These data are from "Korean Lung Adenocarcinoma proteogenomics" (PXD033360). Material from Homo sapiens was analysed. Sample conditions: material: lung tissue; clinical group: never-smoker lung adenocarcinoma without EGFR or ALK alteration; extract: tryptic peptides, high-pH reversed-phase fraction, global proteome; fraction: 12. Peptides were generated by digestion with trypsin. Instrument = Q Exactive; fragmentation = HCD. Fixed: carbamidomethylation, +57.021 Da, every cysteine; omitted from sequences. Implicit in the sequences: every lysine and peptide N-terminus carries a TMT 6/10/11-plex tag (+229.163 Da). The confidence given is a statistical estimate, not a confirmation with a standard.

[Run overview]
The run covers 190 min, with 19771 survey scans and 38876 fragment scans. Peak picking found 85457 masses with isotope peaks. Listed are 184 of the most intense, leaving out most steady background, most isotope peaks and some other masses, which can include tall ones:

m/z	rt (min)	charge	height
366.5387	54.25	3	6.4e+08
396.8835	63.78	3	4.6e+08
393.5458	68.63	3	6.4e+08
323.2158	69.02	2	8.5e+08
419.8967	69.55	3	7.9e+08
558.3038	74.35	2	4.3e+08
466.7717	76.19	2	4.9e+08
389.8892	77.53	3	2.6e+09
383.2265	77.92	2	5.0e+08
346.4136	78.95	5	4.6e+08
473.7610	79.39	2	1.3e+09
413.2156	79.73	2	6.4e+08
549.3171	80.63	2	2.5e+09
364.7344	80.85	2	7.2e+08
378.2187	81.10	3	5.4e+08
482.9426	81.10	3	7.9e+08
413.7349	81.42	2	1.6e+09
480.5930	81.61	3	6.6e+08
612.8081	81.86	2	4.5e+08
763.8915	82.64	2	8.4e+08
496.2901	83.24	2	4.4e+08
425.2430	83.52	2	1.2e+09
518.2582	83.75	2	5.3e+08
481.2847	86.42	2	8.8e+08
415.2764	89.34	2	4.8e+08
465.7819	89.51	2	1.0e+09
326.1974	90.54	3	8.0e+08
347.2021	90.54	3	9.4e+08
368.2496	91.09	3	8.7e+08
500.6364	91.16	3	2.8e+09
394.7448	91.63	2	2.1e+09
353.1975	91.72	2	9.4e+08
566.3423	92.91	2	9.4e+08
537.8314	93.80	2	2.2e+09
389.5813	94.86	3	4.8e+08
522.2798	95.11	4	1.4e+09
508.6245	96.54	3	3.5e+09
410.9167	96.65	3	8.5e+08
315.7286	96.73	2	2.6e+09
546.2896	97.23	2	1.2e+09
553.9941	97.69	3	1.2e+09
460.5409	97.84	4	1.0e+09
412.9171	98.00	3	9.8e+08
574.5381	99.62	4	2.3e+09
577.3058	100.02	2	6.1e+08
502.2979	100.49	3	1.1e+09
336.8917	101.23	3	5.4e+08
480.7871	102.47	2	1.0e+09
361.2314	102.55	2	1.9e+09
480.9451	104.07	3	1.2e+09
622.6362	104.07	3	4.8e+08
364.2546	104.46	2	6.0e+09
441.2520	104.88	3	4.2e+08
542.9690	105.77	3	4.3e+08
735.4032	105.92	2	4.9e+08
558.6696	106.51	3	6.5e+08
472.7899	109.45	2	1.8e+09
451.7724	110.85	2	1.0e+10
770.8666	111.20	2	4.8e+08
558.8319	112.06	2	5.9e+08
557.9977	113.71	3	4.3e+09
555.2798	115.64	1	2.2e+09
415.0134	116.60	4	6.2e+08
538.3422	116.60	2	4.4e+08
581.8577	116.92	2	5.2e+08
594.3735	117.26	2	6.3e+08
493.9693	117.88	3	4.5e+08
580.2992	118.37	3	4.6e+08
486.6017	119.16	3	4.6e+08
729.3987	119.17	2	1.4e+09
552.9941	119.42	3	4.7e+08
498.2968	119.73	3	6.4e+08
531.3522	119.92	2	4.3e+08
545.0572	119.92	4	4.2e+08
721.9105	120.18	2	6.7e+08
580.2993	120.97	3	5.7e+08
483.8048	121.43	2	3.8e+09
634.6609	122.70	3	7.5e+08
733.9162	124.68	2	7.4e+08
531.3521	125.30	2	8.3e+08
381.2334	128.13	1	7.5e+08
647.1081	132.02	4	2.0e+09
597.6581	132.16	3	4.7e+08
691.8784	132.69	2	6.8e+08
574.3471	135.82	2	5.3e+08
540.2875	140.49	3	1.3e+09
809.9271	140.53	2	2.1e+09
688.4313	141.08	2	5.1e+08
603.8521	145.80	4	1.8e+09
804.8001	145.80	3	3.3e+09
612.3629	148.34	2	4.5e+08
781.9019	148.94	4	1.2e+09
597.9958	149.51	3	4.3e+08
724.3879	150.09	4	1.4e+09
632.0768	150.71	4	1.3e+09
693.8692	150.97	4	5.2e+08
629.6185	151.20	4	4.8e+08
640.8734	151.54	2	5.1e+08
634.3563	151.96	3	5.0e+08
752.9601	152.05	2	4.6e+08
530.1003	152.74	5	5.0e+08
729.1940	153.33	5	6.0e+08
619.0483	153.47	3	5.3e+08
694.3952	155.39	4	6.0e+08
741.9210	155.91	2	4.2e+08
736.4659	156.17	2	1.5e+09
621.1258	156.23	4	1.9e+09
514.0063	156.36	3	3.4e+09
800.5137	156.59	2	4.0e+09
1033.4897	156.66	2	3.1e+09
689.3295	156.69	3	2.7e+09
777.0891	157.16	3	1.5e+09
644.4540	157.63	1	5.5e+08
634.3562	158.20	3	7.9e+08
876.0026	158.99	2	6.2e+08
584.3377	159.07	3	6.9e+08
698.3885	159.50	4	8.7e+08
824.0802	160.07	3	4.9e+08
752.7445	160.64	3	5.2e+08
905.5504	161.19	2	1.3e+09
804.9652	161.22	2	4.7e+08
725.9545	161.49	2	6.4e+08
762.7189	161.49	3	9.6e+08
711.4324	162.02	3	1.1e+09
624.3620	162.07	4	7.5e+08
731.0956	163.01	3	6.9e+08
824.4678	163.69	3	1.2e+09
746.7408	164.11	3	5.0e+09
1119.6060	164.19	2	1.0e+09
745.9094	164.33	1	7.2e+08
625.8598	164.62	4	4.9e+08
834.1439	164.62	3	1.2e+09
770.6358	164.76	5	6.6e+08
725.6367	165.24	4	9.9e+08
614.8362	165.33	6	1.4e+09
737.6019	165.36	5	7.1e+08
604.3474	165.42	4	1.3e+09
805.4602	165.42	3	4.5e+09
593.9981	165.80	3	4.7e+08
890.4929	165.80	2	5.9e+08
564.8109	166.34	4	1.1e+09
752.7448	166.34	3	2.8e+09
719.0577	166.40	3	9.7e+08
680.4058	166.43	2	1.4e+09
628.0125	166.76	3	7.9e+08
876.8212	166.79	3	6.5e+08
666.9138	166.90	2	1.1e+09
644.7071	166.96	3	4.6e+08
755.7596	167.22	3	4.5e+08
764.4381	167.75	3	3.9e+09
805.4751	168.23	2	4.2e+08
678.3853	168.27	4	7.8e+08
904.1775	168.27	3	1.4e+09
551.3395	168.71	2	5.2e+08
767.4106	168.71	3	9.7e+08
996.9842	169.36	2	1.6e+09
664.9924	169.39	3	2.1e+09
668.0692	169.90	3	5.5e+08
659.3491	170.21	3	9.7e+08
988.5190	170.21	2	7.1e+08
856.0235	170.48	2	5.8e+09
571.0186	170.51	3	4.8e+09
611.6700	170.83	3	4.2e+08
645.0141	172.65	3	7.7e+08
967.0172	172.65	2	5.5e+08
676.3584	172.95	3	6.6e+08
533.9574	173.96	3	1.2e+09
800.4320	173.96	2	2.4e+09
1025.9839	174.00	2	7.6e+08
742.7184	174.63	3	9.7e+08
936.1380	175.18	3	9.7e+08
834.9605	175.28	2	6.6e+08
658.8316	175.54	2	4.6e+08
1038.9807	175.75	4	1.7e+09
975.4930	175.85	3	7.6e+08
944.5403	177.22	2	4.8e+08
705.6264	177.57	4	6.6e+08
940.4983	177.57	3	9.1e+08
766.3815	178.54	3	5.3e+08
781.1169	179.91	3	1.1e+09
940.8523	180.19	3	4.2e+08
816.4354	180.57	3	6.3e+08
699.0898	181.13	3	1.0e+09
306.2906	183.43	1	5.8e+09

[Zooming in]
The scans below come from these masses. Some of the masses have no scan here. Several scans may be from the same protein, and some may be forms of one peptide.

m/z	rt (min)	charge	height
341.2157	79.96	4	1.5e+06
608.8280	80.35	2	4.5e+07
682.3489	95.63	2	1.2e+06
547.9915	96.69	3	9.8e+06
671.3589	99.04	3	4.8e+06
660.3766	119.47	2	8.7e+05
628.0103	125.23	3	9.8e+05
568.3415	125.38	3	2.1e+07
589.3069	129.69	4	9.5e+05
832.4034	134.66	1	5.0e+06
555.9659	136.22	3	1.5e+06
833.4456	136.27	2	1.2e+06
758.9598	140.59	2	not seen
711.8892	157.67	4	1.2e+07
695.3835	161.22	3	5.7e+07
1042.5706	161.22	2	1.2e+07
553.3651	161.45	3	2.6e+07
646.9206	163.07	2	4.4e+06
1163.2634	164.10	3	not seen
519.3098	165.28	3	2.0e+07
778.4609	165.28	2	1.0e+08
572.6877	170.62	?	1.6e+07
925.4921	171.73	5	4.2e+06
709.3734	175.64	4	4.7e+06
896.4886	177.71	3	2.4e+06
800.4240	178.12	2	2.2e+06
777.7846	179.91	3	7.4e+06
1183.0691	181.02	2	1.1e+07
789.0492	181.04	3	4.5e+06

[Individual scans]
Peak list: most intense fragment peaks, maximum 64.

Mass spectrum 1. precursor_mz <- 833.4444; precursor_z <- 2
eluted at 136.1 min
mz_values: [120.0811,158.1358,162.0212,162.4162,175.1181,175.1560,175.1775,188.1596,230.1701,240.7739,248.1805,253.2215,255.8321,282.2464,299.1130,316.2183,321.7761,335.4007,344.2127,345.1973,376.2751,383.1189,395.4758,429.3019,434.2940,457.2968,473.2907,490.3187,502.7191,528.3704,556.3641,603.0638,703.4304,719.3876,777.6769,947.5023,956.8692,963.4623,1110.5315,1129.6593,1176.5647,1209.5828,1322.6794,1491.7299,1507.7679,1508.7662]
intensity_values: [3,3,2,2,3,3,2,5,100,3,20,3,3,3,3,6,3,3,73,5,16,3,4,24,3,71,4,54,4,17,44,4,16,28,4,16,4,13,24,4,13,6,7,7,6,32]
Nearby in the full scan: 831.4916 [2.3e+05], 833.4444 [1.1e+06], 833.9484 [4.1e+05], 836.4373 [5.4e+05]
Putative peptide: NLVFEDNDNK, 99%
Ions assigned:
Imm-F: 120.0811
cleaved tag: 230.1701
a1: 316.2183
b1: 344.2127
y1: 376.2751
a2: 429.3019
b2: 457.2968
y2-NH3: 473.2907
y2: 490.3187
a3: 528.3704
b3: 556.3641
b4: 703.4304
y4: 719.3876
b6: 947.5023
y6: 963.4623
y7: 1110.5315
b8: 1176.5647
y8: 1209.5828
y9: 1322.6794

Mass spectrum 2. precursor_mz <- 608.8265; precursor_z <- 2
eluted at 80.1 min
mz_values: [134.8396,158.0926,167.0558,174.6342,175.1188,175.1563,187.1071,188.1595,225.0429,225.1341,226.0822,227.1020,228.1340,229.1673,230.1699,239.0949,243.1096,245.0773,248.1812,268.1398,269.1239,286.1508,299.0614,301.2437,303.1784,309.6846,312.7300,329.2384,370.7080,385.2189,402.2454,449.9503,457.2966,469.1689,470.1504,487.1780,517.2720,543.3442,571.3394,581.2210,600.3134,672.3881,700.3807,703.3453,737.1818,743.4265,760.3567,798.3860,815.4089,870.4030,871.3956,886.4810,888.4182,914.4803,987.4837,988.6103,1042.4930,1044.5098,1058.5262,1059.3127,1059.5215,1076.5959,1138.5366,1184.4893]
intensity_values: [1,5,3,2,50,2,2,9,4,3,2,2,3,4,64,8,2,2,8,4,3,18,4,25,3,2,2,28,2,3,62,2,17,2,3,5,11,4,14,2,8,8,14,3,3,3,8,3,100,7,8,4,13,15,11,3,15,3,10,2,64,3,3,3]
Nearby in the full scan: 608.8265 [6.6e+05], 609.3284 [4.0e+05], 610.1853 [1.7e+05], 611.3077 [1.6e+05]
Putative peptide: VQNEDVQR, 99%
Ions assigned:
y1-NH3: 158.0926
y1: 175.1188
VQ internal: 228.1340
cleaved tag: 230.1699
QN internal: 243.1096
ED internal: 245.0773
y2-NH3: 286.1508
a1: 301.2437
y2: 303.1784
b1: 329.2384
y3-NH3: 385.2189
y3: 402.2454
b2: 457.2966
QNED internal: 487.1780
y4: 517.2720
a3: 543.3442
b3: 571.3394
parent-NH3++: 600.3134
a4: 672.3881
b4: 700.3807
y6: 760.3567
b5-NH3: 798.3860
b5: 815.4089
y7-H2O: 870.4030
y7-NH3: 871.3956
a6: 886.4810
y7: 888.4182
b6: 914.4803

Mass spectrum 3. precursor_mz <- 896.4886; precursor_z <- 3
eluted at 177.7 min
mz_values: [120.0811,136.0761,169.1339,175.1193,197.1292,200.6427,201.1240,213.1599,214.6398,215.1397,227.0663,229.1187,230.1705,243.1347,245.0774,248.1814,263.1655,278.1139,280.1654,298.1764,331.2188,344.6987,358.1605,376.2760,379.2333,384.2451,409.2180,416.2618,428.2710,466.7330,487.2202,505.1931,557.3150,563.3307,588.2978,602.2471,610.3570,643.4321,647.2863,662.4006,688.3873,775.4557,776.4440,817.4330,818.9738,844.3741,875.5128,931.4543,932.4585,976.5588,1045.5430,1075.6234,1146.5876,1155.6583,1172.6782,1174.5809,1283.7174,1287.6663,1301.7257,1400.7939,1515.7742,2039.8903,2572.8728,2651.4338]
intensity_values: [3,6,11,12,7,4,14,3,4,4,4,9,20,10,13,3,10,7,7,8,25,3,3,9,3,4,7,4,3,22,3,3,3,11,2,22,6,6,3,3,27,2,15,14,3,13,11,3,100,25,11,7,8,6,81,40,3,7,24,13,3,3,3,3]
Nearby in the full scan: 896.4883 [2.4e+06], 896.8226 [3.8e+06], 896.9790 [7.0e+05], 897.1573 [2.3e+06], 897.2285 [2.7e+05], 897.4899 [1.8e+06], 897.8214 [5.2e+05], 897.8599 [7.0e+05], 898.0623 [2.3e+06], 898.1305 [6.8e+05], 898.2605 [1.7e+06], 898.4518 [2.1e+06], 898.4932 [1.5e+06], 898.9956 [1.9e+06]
Putative peptide: TPPYEDLEIVEPVTVNVFLQR, 99%
Ions assigned:
Imm-F: 120.0811
Imm-Y: 136.0761
PV-CO internal: 169.1339
y1: 175.1193
PV internal: 197.1292
VT internal: 201.1240
IV internal: 213.1599
LE-CO internal: 215.1397
ED-H2O internal: 227.0663
DL internal: 229.1187
cleaved tag: 230.1705
LE internal: 243.1347
ED internal: 245.0774
PVT-H2O internal: 280.1654
PVT internal: 298.1764
b1: 331.2188
EDL internal: 358.1605
y3: 416.2618
b2: 428.2710
PPYE internal: 487.2202
PYED internal: 505.1931
y4: 563.3307
PPYED internal: 602.2471
PVTVNV internal: 610.3570
y5: 662.4006
b4: 688.3873
y6: 776.4440
b5: 817.4330
y7: 875.5128
b6: 932.4585
y8: 976.5588
b7: 1045.5430
y9: 1075.6234
a8: 1146.5876
y10-NH3: 1155.6583
y10: 1172.6782
b8: 1174.5809
y11-H2O: 1283.7174
b9: 1287.6663
y11: 1301.7257
y12: 1400.7939
b11: 1515.7742

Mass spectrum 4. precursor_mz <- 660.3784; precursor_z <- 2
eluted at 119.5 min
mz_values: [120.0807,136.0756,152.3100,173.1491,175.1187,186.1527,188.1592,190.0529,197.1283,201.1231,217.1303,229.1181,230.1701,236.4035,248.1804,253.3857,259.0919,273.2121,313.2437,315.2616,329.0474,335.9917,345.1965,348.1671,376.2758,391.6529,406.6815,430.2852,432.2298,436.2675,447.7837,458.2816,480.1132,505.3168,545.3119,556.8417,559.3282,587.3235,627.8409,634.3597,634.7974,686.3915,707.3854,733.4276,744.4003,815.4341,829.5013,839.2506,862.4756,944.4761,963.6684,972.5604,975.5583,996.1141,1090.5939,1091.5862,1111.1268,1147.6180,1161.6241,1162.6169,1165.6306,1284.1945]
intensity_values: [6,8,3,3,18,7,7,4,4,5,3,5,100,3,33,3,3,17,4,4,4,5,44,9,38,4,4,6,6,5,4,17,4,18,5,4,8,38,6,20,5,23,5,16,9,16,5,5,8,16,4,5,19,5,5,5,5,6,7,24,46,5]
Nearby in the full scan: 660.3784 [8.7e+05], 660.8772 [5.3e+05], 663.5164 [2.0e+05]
Putative peptide: DILDEEK, 95%
Ions assigned:
cleaved tag: 230.1701
b1: 345.1965
y1: 376.2758
a2: 430.2852
b2: 458.2816
y2: 505.3168
y3: 634.3597
b4: 686.3915
b5: 815.4341
y5: 862.4756
b6: 944.4761
y6: 975.5583

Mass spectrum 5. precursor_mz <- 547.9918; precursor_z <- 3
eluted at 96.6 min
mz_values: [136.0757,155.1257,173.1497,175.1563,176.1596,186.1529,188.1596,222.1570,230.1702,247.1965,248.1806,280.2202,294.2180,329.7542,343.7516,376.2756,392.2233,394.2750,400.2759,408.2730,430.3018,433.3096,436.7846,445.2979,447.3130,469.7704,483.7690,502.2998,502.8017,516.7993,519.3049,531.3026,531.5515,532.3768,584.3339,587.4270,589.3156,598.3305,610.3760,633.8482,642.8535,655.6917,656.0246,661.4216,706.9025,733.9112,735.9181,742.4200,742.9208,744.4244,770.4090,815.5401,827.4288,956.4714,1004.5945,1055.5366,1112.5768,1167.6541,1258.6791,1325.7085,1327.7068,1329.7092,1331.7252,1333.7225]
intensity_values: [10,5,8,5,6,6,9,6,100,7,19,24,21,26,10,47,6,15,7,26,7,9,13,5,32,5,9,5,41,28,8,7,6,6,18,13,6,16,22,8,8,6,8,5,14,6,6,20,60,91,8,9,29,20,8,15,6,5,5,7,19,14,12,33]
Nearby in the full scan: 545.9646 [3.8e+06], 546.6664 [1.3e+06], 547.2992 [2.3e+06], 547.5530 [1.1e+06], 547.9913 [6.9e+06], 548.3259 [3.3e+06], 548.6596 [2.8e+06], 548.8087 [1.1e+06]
Putative peptide: KVEGCYAK, 99%
Ions assigned:
Imm-Y: 136.0757
cleaved tag: 230.1702
b1++: 294.2180
b2++: 343.7516
y1: 376.2756
b3++: 408.2730
b4++: 436.7846
y2: 447.3130
b5++: 516.7993
b1: 587.4270
b6++: 598.3305
y3: 610.3760
b7++: 633.8482
y4: 770.4090
b3: 815.5401
y5: 827.4288
y6: 956.4714
y7: 1055.5366

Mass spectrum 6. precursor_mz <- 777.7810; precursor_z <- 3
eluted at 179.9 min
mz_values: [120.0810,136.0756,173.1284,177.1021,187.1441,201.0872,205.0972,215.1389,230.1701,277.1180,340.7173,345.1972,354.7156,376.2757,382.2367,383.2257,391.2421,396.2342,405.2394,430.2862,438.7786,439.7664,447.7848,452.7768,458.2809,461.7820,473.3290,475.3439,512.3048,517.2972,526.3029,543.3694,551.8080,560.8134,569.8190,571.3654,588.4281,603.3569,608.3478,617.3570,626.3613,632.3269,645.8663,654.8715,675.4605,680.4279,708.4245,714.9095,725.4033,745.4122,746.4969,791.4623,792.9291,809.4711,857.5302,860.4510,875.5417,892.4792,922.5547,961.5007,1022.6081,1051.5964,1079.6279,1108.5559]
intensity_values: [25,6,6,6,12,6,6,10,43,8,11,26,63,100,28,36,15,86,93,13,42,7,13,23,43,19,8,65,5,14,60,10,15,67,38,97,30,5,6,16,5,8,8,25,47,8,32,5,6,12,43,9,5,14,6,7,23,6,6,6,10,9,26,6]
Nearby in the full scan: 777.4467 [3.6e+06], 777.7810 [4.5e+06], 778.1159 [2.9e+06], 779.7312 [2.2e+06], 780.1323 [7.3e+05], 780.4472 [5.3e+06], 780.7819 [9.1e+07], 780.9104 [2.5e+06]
Putative peptide: DIIHTIESLGFEASLVK at M+1, 99%
Ions assigned:
Imm-F: 120.0810
GF-CO internal: 177.1021
TI-CO internal: 187.1441
EA internal: 201.0872
GF internal: 205.0972
TI internal: 215.1389
cleaved tag: 230.1701
FE internal: 277.1180
b1: 345.1972
b4++: 354.7156
y1: 376.2757
b5-H2O++: 396.2342
b5++: 405.2394
a2: 430.2862
b6-H2O++: 452.7768
b2: 458.2809
b6++: 461.7820
y2: 475.3439
b7-H2O++: 517.2972
b7++: 526.3029
a3: 543.3694
b8-H2O++: 560.8134
b8++: 569.8190
b3: 571.3654
y3: 588.4281
b9-H2O++: 617.3570
b9++: 626.3613
b10-H2O++: 645.8663
b10++: 654.8715
y4: 675.4605
a4: 680.4279
b4: 708.4245
y5: 746.4969
b5-H2O: 791.4623
b12++: 792.9291
b5: 809.4711
y6-H2O: 857.5302
y6: 875.5417
b6: 922.5547
y7: 1022.6081
b7: 1051.5964
y8: 1079.6279

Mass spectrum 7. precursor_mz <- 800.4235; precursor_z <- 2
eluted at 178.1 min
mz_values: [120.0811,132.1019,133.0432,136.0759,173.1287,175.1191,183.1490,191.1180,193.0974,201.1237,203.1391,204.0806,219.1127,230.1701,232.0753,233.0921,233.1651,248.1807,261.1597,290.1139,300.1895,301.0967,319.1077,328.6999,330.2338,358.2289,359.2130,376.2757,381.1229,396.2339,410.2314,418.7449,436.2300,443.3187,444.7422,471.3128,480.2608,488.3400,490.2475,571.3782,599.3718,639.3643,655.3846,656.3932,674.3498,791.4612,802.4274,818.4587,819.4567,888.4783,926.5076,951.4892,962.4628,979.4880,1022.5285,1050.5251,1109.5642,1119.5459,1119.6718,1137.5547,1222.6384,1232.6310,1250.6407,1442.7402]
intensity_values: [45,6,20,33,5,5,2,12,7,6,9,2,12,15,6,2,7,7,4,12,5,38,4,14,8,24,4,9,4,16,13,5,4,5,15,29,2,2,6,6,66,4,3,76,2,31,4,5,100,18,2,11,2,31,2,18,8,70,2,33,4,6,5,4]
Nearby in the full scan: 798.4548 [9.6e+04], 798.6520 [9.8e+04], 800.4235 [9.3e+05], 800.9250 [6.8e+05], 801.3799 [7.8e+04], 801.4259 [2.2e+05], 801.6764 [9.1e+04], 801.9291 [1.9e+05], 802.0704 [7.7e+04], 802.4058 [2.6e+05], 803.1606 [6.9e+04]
Putative peptide: QLQGYCASLFAI, 99%
Ions assigned:
Imm-F: 120.0811
y1: 132.1019
Imm-C(cam): 133.0432
Imm-Y: 136.0759
SL-CO internal: 173.1287
FA-CO internal: 191.1180
SL internal: 201.1237
y2: 203.1391
CA-CO internal: 204.0806
FA internal: 219.1127
cleaved tag: 230.1701
CA internal: 232.0753
LF-CO internal: 233.1651
LF internal: 261.1597
CAS-H2O internal: 301.0967
CAS internal: 319.1077
a1: 330.2338
b1: 358.2289
GYC internal: 381.1229
a2: 443.3187
b2: 471.3128
a3: 571.3782
b3: 599.3718
b4-NH3: 639.3643
b4: 656.3932
a5: 791.4612
b5-NH3: 802.4274
b5: 819.4567
a6: 951.4892
b6-NH3: 962.4628
b6: 979.4880
a7: 1022.5285
b7: 1050.5251
a8: 1109.5642
b8-H2O: 1119.5459
b8: 1137.5547
a9: 1222.6384
b9-H2O: 1232.6310
b9: 1250.6407

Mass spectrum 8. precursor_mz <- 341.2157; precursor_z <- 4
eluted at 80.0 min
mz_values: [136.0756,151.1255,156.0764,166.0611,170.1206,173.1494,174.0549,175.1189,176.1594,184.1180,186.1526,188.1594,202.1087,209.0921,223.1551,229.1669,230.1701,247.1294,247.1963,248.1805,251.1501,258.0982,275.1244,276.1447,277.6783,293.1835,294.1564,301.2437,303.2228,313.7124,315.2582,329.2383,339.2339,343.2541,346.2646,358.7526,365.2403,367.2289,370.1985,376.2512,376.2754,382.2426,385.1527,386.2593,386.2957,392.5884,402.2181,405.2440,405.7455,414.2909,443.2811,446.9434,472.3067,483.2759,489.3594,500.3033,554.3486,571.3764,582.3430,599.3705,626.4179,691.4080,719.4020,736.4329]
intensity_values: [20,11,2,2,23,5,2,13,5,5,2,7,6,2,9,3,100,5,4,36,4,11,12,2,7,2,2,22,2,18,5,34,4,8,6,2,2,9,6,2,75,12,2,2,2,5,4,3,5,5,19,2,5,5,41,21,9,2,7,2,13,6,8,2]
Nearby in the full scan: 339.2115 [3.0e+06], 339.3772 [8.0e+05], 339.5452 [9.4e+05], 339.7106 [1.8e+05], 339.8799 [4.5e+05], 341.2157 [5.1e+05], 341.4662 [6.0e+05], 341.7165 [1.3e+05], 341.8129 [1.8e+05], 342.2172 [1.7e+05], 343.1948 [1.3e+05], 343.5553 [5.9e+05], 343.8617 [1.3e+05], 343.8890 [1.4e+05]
Putative peptide: VNGVHHIK, 99%
Ions assigned:
HI-CO internal: 223.1551
cleaved tag: 230.1701
HH-CO internal: 247.1294
HI internal: 251.1501
HH internal: 275.1244
GVH internal: 294.1564
a1: 301.2437
y3++: 313.7124
b1: 329.2383
y1: 376.2754
y4++: 382.2426
b2: 443.2811
a3: 472.3067
b3-NH3: 483.2759
y2: 489.3594
b3: 500.3033
a4: 571.3764
b4-NH3: 582.3430
b4: 599.3705
y3: 626.4179
b5-NH3: 719.4020
b5: 736.4329

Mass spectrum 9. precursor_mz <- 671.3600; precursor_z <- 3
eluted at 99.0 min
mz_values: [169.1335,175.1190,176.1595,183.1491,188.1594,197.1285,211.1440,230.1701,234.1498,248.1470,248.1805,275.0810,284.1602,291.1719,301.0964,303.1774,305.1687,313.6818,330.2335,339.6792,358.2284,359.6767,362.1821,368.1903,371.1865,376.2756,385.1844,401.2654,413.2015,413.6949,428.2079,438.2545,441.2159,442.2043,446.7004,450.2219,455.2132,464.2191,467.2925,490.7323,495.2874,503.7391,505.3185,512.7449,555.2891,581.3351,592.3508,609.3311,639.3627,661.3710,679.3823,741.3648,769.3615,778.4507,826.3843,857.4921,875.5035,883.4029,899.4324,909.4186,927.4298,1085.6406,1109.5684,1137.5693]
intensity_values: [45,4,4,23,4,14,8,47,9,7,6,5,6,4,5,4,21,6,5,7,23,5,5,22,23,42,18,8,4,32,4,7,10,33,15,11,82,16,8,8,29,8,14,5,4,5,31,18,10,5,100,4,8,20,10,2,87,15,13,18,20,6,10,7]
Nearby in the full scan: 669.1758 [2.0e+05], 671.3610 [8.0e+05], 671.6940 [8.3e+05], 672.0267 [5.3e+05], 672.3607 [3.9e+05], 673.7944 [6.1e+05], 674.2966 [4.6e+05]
Putative peptide: QHNCGTPLPVSSEK, 99%
Ions assigned:
PV-CO internal: 169.1335
PL-CO internal: 183.1491
PV internal: 197.1285
PL internal: 211.1440
cleaved tag: 230.1701
b2++: 248.1470
NC internal: 275.0810
PVS internal: 284.1602
b3++: 305.1687
a1: 330.2335
b1: 358.2284
y1: 376.2756
b4++: 385.1844
b5++: 413.6949
y6++: 438.2545
b6-H2O++: 455.2132
b6++: 464.2191
a2: 467.2925
b2: 495.2874
b7-H2O++: 503.7391
y2: 505.3185
b7++: 512.7449
a3: 581.3351
y3: 592.3508
b3: 609.3311
y4-H2O: 661.3710
y4: 679.3823
a4: 741.3648
b4: 769.3615
y5: 778.4507
b5: 826.3843
y6-H2O: 857.4921
y6: 875.5035
a6: 899.4324
b6-H2O: 909.4186
b6: 927.4298
y8: 1085.6406
a8: 1109.5684
b8: 1137.5693

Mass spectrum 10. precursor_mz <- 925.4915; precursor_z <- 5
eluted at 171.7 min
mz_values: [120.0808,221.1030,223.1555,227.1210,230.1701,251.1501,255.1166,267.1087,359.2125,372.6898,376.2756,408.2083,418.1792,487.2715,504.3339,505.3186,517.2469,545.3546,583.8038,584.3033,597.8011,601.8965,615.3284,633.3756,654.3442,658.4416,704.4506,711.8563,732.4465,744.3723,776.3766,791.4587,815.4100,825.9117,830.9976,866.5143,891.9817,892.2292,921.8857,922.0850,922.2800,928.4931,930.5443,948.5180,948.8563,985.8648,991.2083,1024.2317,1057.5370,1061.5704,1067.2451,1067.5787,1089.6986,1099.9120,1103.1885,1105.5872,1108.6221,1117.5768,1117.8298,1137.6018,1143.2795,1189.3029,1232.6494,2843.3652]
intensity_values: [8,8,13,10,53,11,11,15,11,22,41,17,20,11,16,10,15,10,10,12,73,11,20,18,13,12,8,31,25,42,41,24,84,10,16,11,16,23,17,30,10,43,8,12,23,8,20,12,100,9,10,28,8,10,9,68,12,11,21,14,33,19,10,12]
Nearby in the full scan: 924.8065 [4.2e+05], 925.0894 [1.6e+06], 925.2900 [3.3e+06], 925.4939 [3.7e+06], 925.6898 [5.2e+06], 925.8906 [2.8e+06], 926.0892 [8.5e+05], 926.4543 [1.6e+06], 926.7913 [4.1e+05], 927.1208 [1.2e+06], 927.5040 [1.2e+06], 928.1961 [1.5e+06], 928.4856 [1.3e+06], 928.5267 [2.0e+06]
Putative peptide: EQQEAIEHIDEVQNEIDRLNEQASEEILKVEQK at M+2, 95%
Ions assigned:
HI-CO internal: 223.1555
cleaved tag: 230.1701
HI internal: 251.1501
EH internal: 267.1087
b1: 359.2125
y1: 376.2756
b2: 487.2715
y2: 504.3339
y5++: 545.3546
b8++: 597.8011
y6++: 601.8965
b3: 615.3284
y3: 633.3756
b9++: 654.3442
y7++: 658.4416
b10++: 711.8563
y4: 732.4465
b4: 744.3723
b11++: 776.3766
y16+++: 791.4587
b5: 815.4100
b12++: 825.9117
y10++: 830.9976
y11++: 866.5143
b6: 928.4931
y12++: 930.5443
y20+++: 948.5180
y20+++ isotope: 948.8563
y21+++: 991.2083
y22+++: 1024.2317
b7: 1057.5370
y23+++: 1067.2451
y23+++ isotope: 1067.5787
y5: 1089.6986
y24+++: 1105.5872
y15++: 1108.6221
y25+++: 1143.2795

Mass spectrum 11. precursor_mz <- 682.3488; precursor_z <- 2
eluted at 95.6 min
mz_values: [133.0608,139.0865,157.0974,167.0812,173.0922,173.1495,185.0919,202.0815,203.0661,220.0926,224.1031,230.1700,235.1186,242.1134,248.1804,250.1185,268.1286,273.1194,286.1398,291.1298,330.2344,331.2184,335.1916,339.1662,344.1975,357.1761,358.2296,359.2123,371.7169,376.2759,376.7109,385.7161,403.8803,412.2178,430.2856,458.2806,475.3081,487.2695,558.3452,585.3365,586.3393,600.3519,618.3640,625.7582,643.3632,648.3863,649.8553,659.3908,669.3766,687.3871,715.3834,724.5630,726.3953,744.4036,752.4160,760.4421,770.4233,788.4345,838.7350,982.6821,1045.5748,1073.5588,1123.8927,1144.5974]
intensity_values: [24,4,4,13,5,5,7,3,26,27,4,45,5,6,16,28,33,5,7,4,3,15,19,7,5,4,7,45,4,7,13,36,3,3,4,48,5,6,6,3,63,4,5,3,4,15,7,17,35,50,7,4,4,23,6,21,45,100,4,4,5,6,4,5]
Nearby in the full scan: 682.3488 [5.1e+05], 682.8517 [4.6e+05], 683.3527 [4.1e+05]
Putative peptide: EVQTTPSTASN, 99%
Ions assigned:
y1: 133.0608
PS-CO internal: 157.0974
PS-H2O internal: 167.0812
TA internal: 173.0922
PS internal: 185.0919
y2-H2O: 202.0815
y2-NH3: 203.0661
y2: 220.0926
cleaved tag: 230.1700
TPS-H2O internal: 268.1286
y3-H2O: 273.1194
TPS internal: 286.1398
y3: 291.1298
a1: 331.2184
PSTA internal: 357.1761
b1: 359.2123
a2: 430.2856
b2: 458.2806
a3: 558.3452
b3: 586.3393
a4: 659.3908
b4-H2O: 669.3766
b4: 687.3871
a5: 760.4421
b5-H2O: 770.4233
b5: 788.4345
a8: 1045.5748
b8: 1073.5588
b9: 1144.5974

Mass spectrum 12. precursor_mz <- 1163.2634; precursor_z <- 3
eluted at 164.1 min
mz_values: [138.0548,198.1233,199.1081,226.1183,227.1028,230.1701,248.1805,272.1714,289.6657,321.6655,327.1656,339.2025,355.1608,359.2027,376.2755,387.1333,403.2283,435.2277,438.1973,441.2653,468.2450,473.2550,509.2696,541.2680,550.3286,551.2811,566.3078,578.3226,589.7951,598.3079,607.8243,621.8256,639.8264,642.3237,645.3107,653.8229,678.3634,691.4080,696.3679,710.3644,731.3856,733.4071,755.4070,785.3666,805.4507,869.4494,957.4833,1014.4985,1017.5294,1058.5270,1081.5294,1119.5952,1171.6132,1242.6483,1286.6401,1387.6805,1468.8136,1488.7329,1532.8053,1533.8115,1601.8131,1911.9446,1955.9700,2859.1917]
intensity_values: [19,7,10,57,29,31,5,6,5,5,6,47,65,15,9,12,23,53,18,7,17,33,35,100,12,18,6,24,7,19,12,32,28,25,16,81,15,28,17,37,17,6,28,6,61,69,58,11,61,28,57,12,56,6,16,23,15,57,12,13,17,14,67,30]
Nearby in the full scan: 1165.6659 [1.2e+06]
Putative peptide: M[Oxidation]QHLNPDPQLIPEQITTDITPECLVSPR, 99%
Ions assigned:
PQ-CO internal: 198.1233
TP internal: 199.1081
PQ internal: 226.1183
PE internal: 227.1028
cleaved tag: 230.1701
y2: 272.1714
b3++: 321.6655
PQL internal: 339.2025
PEQ internal: 355.1608
y3: 359.2027
PEC internal: 387.1333
b5++: 435.2277
PDPQ internal: 438.1973
b2-CH4SO: 441.2653
IPEQ internal: 468.2450
b7++: 541.2680
PDPQL internal: 551.2811
b3-CH4SO: 578.3226
b8++: 589.7951
b3: 642.3237
b9-NH3++: 645.3107
b9++: 653.8229
b4-CH4SO: 691.4080
b10++: 710.3644
y6: 731.3856
b4: 755.4070
b5-CH4SO: 805.4507
b5: 869.4494
y8: 957.4833
b7-CH4SO: 1017.5294
y9: 1058.5270
b7: 1081.5294
y10: 1171.6132
b9-CH4SO: 1242.6483
y11: 1286.6401
y12: 1387.6805
b11-CH4SO: 1468.8136
y13: 1488.7329
b11: 1532.8053
b11 isotope: 1533.8115
y14: 1601.8131
y17: 1955.9700

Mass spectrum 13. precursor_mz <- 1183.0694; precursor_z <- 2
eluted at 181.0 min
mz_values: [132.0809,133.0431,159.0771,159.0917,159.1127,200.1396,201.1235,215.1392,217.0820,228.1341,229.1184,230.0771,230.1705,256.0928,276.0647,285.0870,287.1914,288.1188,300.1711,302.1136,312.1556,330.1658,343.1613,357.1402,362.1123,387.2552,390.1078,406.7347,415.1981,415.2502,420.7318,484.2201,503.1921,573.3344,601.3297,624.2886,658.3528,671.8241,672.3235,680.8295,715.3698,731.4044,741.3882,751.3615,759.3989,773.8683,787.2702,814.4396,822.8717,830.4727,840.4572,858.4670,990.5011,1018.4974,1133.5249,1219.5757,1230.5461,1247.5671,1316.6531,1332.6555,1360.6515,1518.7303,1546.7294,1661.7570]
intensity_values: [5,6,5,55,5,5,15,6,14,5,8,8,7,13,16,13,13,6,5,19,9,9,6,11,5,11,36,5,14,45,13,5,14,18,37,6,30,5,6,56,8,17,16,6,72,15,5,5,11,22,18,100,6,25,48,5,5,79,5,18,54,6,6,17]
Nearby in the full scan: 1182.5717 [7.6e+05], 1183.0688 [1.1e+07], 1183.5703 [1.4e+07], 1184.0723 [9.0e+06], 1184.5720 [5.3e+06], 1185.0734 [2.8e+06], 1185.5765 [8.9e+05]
Putative peptide: GQWGTVCDNLWDLTDASVV, 99%
Ions assigned:
Imm-C(cam): 133.0431
GT internal: 159.0771
Imm-W: 159.0917
NL-CO internal: 200.1396
TV internal: 201.1235
LT internal: 215.1392
TD internal: 217.0820
NL internal: 228.1341
DL internal: 229.1184
DN internal: 230.0771
cleaved tag: 230.1705
CD internal: 276.0647
b1: 287.1914
TDA internal: 288.1188
LW internal: 300.1711
WD internal: 302.1136
DLT-H2O internal: 312.1556
DLT internal: 330.1658
DNL internal: 343.1613
a2: 387.2552
CDN internal: 390.1078
LWD internal: 415.1981
b2: 415.2502
CDNL internal: 503.1921
a3: 573.3344
b3: 601.3297
b4: 658.3528
a5: 731.4044
b5-H2O: 741.3882
b5: 759.3989
a6: 830.4727
b6-H2O: 840.4572
b6: 858.4670
a7: 990.5011
b7: 1018.4974
b8: 1133.5249
a9: 1219.5757
b9-NH3: 1230.5461
b9: 1247.5671
a10: 1332.6555
b10: 1360.6515
a11: 1518.7303
b11: 1546.7294
b12: 1661.7570

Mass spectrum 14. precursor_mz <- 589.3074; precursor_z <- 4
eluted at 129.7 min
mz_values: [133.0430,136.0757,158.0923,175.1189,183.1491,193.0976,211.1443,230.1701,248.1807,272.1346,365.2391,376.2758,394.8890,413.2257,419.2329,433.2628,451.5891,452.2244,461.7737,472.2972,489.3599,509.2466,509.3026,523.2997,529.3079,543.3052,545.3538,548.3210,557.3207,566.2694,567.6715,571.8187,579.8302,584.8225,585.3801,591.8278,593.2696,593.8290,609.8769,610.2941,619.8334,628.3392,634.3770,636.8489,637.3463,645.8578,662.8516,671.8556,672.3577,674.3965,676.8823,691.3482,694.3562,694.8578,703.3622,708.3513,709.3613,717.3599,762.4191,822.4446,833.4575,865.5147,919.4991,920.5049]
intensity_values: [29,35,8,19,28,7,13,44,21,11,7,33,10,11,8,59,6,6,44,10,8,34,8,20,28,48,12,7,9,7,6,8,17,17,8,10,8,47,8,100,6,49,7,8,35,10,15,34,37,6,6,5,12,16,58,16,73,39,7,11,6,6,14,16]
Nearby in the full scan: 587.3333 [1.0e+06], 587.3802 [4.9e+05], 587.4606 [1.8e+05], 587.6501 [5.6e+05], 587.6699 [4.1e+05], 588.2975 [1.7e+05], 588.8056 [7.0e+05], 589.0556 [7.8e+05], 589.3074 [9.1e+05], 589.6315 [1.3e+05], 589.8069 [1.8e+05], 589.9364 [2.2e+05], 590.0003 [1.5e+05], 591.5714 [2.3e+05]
Putative peptide: KYDGYTSCPLVTGYNR at M+2, 99%
Ions assigned:
Imm-C(cam): 133.0430
Imm-Y: 136.0757
y1-NH3: 158.0923
y1: 175.1189
PL-CO internal: 183.1491
PL internal: 211.1443
cleaved tag: 230.1701
y2-NH3: 272.1346
b3++: 433.2628
y3: 452.2244
b4++: 461.7737
y4: 509.2466
b5++: 543.3052
b6-H2O++: 584.8225
y5-NH3: 593.2696
b6++: 593.8290
y5: 610.2941
b7-H2O++: 628.3392
b7++: 637.3463
y6-H2O: 691.3482
b8-H2O++: 708.3513
y6: 709.3613
b8++: 717.3599
y7: 822.4446
b3: 865.5147
y8: 919.4991
y8 isotope: 920.5049

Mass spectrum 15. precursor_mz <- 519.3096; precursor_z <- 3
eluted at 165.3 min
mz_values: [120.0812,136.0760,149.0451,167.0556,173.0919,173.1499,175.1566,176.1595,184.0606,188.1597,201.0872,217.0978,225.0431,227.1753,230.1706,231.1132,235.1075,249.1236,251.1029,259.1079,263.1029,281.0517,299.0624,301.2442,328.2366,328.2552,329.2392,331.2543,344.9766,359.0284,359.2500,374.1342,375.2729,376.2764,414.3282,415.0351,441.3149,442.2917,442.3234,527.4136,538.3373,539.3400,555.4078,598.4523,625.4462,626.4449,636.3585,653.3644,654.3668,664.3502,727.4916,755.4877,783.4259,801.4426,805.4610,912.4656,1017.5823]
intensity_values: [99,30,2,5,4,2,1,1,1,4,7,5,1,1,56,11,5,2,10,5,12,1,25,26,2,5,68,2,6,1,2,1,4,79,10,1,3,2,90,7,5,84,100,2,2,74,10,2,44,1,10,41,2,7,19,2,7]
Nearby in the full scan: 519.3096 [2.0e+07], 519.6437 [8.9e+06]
Putative peptide: VILAEFDYK, 99%
Ions assigned:
Imm-F: 120.0812
Imm-Y: 136.0760
AE-CO internal: 173.0919
AE internal: 201.0872
IL internal: 227.1753
cleaved tag: 230.1706
FD-CO internal: 235.1075
FD internal: 263.1029
a1: 301.2442
b1: 329.2392
y1-NH3: 359.2500
y1: 376.2764
a2: 414.3282
b2: 442.3234
a3: 527.4136
y2: 539.3400
b3: 555.4078
a4: 598.4523
b4: 626.4449
y3-H2O: 636.3585
y3: 654.3668
a5: 727.4916
b5: 755.4877
y4-H2O: 783.4259
y4: 801.4426
y5-H2O: 912.4656
b7: 1017.5823

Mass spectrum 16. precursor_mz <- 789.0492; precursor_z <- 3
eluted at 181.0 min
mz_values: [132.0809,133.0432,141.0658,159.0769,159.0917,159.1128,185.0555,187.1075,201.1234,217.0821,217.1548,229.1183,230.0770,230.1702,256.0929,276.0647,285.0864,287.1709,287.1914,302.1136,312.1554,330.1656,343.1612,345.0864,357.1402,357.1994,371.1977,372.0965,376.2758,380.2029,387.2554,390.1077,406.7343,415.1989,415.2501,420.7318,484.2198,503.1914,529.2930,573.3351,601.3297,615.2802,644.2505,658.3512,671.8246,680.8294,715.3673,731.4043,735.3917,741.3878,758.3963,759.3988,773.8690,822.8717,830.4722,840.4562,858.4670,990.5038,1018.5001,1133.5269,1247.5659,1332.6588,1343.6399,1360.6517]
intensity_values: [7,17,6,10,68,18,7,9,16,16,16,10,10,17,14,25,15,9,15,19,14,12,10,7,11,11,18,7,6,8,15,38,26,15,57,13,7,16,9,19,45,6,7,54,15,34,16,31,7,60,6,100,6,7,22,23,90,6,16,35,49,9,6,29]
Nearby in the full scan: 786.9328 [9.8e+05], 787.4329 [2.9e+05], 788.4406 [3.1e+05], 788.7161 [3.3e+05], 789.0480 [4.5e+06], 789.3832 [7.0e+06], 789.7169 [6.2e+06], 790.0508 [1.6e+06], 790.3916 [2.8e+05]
The same neutral mass as scan 13, at another charge and at about the same time. Recurring here: scan 13's b3, b4, b5, b6, b7, b8, b9 and b10.
Putative peptide: GQWGTVCDNLWDLTDASVV, 99%
Ions assigned:
Imm-C(cam): 133.0432
GT-H2O internal: 141.0658
GT internal: 159.0769
Imm-W: 159.0917
SV-CO internal: 159.1128
SV internal: 187.1075
TV internal: 201.1234
TD internal: 217.0821
y2: 217.1548
DL internal: 229.1183
DN internal: 230.0770
cleaved tag: 230.1702
CD internal: 276.0647
b1: 287.1914
WD internal: 302.1136
DLT-H2O internal: 312.1554
DLT internal: 330.1656
DNL internal: 343.1612
a2: 387.2554
CDN internal: 390.1077
LWD internal: 415.1989
b2: 415.2501
CDNL internal: 503.1914
a3: 573.3351
b3: 601.3297
b4: 658.3512
a5: 731.4043
b5-H2O: 741.3878
b5: 759.3988
a6: 830.4722
b6-H2O: 840.4562
b6: 858.4670
a7: 990.5038
b7: 1018.5001
b8: 1133.5269
b9: 1247.5659
a10: 1332.6588
b10: 1360.6517

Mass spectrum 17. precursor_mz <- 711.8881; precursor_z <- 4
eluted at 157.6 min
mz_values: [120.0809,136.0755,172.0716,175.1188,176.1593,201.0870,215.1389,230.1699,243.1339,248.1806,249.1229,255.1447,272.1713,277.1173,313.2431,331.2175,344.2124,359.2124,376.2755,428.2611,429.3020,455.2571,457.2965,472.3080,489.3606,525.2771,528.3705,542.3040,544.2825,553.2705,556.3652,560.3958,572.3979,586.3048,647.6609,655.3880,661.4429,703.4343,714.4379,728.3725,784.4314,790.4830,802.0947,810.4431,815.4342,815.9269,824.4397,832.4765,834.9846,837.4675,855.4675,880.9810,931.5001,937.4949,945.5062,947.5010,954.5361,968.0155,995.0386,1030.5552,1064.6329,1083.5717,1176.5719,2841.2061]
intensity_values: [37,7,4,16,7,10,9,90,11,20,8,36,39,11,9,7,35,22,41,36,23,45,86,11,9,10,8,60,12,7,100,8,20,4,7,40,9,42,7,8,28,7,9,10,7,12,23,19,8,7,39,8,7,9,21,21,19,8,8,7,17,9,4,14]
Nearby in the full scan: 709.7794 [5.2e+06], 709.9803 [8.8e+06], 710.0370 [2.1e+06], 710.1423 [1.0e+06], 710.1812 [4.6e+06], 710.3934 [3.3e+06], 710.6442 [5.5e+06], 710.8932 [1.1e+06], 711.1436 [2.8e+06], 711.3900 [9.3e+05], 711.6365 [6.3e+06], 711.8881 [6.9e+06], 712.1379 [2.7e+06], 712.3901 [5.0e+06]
Putative peptide: NLVFEDNDNKLEVAELNGVPR at M+1, 99%
Ions assigned:
Imm-F: 120.0809
NG internal: 172.0716
y1: 175.1188
AE internal: 201.0870
LE-CO internal: 215.1389
cleaved tag: 230.1699
LE internal: 243.1339
FE-CO internal: 249.1229
y2-NH3: 255.1447
y2: 272.1713
FE internal: 277.1173
b1: 344.2124
y4: 428.2611
a2: 429.3020
b2: 457.2965
NK internal: 472.3080
y5-NH3: 525.2771
a3: 528.3705
y5: 542.3040
b3: 556.3652
y6: 655.3880
b4: 703.4343
NKLE internal: 714.4379
y7: 784.4314
b10-NH3++: 815.9269
b10++: 824.4397
b5: 832.4765
y8: 855.4675
b11++: 880.9810
b12++: 945.5062
b6: 947.5010
y9: 954.5361
b13++: 995.0386
b14++: 1030.5552
y10: 1083.5717
b8: 1176.5719

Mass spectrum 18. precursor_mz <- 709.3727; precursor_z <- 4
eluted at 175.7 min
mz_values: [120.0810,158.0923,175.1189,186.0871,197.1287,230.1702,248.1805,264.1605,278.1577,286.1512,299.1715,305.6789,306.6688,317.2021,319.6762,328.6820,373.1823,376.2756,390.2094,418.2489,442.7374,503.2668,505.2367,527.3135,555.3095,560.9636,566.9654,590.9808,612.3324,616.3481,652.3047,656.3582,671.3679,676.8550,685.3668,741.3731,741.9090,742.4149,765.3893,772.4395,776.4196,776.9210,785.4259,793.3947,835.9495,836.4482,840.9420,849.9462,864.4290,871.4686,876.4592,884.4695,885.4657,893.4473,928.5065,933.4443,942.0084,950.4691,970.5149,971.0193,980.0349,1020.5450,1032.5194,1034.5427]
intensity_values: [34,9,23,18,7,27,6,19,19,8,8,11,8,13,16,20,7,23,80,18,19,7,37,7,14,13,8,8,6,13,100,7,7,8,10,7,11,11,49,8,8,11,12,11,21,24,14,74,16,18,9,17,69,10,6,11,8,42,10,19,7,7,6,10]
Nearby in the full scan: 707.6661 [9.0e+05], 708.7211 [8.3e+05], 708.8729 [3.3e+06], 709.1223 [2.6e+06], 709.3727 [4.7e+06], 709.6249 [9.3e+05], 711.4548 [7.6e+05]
Putative peptide: STHTLDLSRELSEALGQIFDSQR at M+2, 99%
Ions assigned:
Imm-F: 120.0810
y1-NH3: 158.0923
y1: 175.1189
GQ internal: 186.0871
cleaved tag: 230.1702
b3++: 278.1577
y2-NH3: 286.1512
LGQ internal: 299.1715
b1: 317.2021
b4-H2O++: 319.6762
b4++: 328.6820
y3-NH3: 373.1823
y3: 390.2094
b2: 418.2489
b6++: 442.7374
y4: 505.2367
a3: 527.3135
b3: 555.3095
b13+++: 566.9654
b9-NH3++: 612.3324
y5: 652.3047
b4: 656.3582
b10-NH3++: 676.8550
b10++: 685.3668
b11++: 741.9090
b11++ isotope: 742.4149
y6: 765.3893
b12-H2O++: 776.4196
b12-H2O++ isotope: 776.9210
b12++: 785.4259
b13-H2O++: 840.9420
b13++: 849.9462
b14-H2O++: 876.4592
b6: 884.4695
b14++: 885.4657
y7: 893.4473
y8-NH3: 933.4443
b15++: 942.0084
y8: 950.4691
b16++: 970.5149
b16++ isotope: 971.0193
y18++: 1032.5194
b17++: 1034.5427

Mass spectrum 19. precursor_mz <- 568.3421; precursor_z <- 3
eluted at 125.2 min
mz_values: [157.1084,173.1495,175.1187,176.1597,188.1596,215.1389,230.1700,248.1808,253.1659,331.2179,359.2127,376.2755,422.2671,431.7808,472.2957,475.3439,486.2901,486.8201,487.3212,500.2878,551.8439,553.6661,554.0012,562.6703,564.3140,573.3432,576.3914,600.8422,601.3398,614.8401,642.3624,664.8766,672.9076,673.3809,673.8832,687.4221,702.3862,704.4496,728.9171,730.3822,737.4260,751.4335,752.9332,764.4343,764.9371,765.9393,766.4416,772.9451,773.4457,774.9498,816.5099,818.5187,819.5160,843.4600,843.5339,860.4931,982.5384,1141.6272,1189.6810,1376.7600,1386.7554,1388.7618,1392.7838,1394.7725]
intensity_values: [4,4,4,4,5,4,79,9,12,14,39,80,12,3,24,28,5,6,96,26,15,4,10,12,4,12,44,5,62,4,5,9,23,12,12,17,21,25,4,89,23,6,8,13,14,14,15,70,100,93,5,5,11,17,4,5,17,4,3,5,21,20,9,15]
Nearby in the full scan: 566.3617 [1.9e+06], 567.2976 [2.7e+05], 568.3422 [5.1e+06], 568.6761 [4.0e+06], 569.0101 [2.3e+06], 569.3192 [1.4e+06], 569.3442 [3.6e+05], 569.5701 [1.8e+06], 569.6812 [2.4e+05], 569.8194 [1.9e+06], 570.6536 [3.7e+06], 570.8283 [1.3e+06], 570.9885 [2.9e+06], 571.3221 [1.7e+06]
Putative peptide: ELEELRQTVK, 99%
Ions assigned:
cleaved tag: 230.1700
a1: 331.2179
b1: 359.2127
y1: 376.2755
y5-NH3++: 422.2671
b2: 472.2957
y2: 475.3439
y6++: 487.3212
b6++: 500.2878
y7++: 551.8439
parent-NH3+++: 562.6703
b7++: 564.3140
a3: 573.3432
y3: 576.3914
b3: 601.3398
b8++: 614.8401
y9++: 672.9076
y4-NH3: 687.4221
a4: 702.3862
y4: 704.4496
b4: 730.3822
b5: 843.4600
b6-NH3: 982.5384

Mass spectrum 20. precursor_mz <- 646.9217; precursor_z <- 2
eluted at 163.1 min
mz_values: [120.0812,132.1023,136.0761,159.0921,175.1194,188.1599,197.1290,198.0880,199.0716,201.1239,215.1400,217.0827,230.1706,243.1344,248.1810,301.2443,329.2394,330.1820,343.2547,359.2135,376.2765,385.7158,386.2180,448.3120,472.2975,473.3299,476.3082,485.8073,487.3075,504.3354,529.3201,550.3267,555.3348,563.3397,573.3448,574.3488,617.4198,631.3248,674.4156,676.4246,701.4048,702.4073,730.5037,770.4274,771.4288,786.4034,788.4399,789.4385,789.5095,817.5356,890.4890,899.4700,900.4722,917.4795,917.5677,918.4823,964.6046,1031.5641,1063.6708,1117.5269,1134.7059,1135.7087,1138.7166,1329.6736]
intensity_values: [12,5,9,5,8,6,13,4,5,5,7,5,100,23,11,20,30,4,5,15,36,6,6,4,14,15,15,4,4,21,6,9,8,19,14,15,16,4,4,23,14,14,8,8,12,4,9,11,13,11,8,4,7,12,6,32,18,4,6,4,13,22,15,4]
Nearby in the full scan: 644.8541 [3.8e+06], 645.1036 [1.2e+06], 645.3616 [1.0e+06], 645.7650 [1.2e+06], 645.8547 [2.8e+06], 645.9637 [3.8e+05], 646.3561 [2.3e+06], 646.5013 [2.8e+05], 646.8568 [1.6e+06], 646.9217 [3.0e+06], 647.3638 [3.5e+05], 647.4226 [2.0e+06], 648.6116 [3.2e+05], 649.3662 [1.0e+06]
Putative peptide: VFSLLQK, 99%
Ions assigned:
Imm-F: 120.0812
cleaved tag: 230.1706
a1: 301.2443
b1: 329.2394
y1: 376.2765
a2: 448.3120
b2: 476.3082
y2-NH3: 487.3075
y2: 504.3354
b3: 563.3397
y3: 617.4198
b4: 676.4246
y4: 730.5037
b5: 789.5095
y5: 817.5356
b6: 917.5677
y6: 964.6046

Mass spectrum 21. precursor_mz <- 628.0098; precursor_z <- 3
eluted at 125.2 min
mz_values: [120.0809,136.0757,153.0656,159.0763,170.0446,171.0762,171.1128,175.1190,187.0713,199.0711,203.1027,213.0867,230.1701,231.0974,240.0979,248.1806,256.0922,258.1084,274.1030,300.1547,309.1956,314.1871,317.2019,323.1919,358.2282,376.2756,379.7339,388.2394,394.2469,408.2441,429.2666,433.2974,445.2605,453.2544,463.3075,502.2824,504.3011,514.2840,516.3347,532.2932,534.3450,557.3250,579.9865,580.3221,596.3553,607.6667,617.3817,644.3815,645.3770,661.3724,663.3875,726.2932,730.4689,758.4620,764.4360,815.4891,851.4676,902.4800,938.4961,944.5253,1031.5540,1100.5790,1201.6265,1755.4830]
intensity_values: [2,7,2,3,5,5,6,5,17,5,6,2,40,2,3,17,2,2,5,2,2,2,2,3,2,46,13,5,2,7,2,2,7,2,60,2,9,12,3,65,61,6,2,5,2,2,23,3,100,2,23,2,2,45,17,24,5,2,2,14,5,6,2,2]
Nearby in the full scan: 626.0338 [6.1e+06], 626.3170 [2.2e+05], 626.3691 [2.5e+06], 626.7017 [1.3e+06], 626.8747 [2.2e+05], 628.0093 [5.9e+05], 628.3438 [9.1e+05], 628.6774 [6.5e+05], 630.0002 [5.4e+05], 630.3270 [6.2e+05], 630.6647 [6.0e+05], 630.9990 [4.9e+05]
Putative peptide: SAGSILGESSTEASK, 99%
Ions assigned:
AS internal: 159.0763
LG internal: 171.1128
GE internal: 187.0713
TE-CO internal: 203.1027
TE-H2O internal: 213.0867
cleaved tag: 230.1701
TE internal: 231.0974
GES-H2O internal: 256.0922
GES internal: 274.1030
LGE internal: 300.1547
b1: 317.2019
y4-H2O++: 323.1919
y1: 376.2756
b2: 388.2394
b3: 445.2605
y2: 463.3075
a4: 504.3011
b4-H2O: 514.2840
y3-H2O: 516.3347
b4: 532.2932
y3: 534.3450
a5: 617.3817
b5: 645.3770
y4: 663.3875
a6: 730.4689
b6: 758.4620
y5: 764.4360
b7: 815.4891
y6: 851.4676
y7: 938.4961
b8: 944.5253
b9: 1031.5540
b10-H2O: 1100.5790
b11-H2O: 1201.6265

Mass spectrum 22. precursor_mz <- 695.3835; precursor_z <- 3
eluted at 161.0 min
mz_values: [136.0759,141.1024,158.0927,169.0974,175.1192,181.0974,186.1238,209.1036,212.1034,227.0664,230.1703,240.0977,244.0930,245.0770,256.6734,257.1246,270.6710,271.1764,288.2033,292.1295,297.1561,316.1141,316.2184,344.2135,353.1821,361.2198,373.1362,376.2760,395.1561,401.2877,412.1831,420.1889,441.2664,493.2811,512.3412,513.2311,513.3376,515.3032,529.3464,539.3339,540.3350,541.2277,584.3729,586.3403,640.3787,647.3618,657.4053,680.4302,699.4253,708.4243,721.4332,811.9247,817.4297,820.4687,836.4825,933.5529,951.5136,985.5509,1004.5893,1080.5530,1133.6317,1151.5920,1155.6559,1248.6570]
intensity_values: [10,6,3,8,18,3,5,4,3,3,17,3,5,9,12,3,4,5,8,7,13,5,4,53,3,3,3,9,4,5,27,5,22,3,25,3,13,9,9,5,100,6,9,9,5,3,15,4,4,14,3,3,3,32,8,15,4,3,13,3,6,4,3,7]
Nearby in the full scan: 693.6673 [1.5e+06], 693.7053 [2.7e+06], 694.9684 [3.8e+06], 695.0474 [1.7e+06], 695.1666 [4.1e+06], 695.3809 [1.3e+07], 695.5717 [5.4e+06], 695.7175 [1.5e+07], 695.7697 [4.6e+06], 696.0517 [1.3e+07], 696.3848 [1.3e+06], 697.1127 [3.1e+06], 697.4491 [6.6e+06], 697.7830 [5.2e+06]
Putative peptide: NPVPAQDEALYQQLLR, 99%
Ions assigned:
Imm-Y: 136.0759
PA-CO internal: 141.1024
y1-NH3: 158.0927
PA internal: 169.0974
y1: 175.1192
DE-H2O internal: 227.0664
cleaved tag: 230.1703
QD internal: 244.0930
DE internal: 245.0770
QQ internal: 257.1246
y2-NH3: 271.1764
y2: 288.2033
YQ internal: 292.1295
PAQ internal: 297.1561
DEA internal: 316.1141
a1: 316.2184
b1: 344.2135
QDE internal: 373.1362
y3: 401.2877
PAQD internal: 412.1831
YQQ internal: 420.1889
b2: 441.2664
PVPAQ internal: 493.2811
a3: 512.3412
y4: 529.3464
b3: 540.3350
PAQDE internal: 541.2277
y5-NH3: 640.3787
y5: 657.4053
a5: 680.4302
b5: 708.4243
y6: 820.4687
b6: 836.4825
y7: 933.5529
b7: 951.5136
y8: 1004.5893
b8: 1080.5530
y9: 1133.6317
b9: 1151.5920
y10: 1248.6570

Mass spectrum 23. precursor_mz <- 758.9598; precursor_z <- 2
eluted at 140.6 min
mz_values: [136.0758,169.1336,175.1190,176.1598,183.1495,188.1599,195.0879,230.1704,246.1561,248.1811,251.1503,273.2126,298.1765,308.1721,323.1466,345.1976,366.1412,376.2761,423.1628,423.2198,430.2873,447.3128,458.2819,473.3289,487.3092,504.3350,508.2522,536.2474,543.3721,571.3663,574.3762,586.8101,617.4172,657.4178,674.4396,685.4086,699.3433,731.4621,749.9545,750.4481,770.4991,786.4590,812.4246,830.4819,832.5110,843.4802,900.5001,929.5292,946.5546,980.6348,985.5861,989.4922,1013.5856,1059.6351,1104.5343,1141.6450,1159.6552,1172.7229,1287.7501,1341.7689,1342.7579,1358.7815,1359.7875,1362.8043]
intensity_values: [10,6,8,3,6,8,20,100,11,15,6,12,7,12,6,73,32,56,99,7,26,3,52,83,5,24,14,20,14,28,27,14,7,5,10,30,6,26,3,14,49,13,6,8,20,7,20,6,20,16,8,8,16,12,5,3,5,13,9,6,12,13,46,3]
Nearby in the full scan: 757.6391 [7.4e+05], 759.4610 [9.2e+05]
Putative peptide: DLLNTGGIQK, 99%
Ions assigned:
cleaved tag: 230.1704
b1: 345.1976
y1: 376.2761
a2: 430.2873
b2: 458.2819
y2-NH3: 487.3092
y2: 504.3350
a3: 543.3721
b3: 571.3663
y3: 617.4172
y4-NH3: 657.4178
y4: 674.4396
b4: 685.4086
y5: 731.4621
parent-H2O++: 749.9545
parent-NH3++: 750.4481
b5: 786.4590
y6: 832.5110
b6: 843.4802
b7: 900.5001
y7-NH3: 929.5292
y7: 946.5546
a8: 985.5861
b8: 1013.5856
y8: 1059.6351
b9: 1141.6450
y9: 1172.7229

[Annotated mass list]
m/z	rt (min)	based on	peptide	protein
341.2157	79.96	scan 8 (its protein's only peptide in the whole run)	VNGVHHIK	ATP7A (rests on one peptide)
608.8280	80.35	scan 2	VQNEDVQR	PKP2
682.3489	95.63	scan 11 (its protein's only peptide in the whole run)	EVQTTPSTASN	LPCAT2 (rests on one peptide)
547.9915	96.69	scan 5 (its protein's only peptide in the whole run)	KVEGCYAK	CD53 (rests on one peptide)
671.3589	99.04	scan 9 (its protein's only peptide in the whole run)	QHNCGTPLPVSSEK	EXOC1 (rests on one peptide)
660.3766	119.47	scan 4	DILDEEK	HEATR1
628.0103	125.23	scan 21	SAGSILGESSTEASK	RELB
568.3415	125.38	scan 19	ELEELRQTVK	NUMA1
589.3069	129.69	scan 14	KYDGYTSCPLVTGYNR at M+2	SQOR
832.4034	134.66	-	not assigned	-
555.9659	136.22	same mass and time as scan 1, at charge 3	NLVFEDNDNK	PKP2
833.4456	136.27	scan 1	NLVFEDNDNK	PKP2
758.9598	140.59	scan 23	DLLNTGGIQK	PKP2
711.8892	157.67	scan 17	NLVFEDNDNKLEVAELNGVPR at M+1	PKP2
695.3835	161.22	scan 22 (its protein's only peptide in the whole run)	NPVPAQDEALYQQLLR	CLIC3 (rests on one peptide)
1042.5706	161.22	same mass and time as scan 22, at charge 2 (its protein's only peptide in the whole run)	NPVPAQDEALYQQLLR	CLIC3 (rests on one peptide)
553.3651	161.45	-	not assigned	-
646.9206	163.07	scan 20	VFSLLQK	HEATR1
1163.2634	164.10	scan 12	M[Oxidation]QHLNPDPQLIPEQITTDITPECLVSPR	FERMT2
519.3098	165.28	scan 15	VILAEFDYK	SQOR
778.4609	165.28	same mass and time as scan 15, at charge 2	VILAEFDYK	SQOR
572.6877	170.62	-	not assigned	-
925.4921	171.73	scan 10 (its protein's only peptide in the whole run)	EQQEAIEHIDEVQNEIDRLNEQASEEILKVEQK at M+2	SET (rests on one peptide)
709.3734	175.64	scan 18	STHTLDLSRELSEALGQIFDSQR at M+2	LGALS3BP
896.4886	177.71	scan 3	TPPYEDLEIVEPVTVNVFLQR	RELB
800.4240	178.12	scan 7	QLQGYCASLFAI	LGALS3BP
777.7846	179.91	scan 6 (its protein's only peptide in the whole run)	DIIHTIESLGFEASLVK at M+1	ATP7A (rests on one peptide)
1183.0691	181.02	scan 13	GQWGTVCDNLWDLTDASVV	LGALS3BP
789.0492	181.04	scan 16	GQWGTVCDNLWDLTDASVV	LGALS3BP

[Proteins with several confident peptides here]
- Scans 1, 2, 17 and 23: 4 peptides of Plakophilin-2 (PKP2, Q99959). These scans cover residues 406-413, 421-441 and 812-821 of its 881 residues.
- Scans 3 and 21: 2 peptides of Transcription factor RelB (RELB, Q01201). These scans cover residues 148-162 and 363-383 of its 579 residues.
- Scans 4 and 20: 2 peptides of HEAT repeat-containing protein 1 (HEATR1, Q9H583). These scans cover residues 729-735 and 1276-1282 of its 2144 residues.
- Scans 6 and 8: 2 peptides of Copper-transporting ATPase 1 (ATP7A, Q04656). These scans cover residues 33-40 and 617-633 of its 1500 residues.
- Scans 7, 13, 16 and 18: 3 peptides of Galectin-3-binding protein (LGALS3BP, Q08380). These scans cover residues 43-61, 129-151 and 238-249 of its 585 residues.
- Scans 14 and 15: 2 peptides of Sulfide:quinone oxidoreductase, mitochondrial (SQOR, Q9Y6N5). These scans cover residues 372-396 of its 450 residues.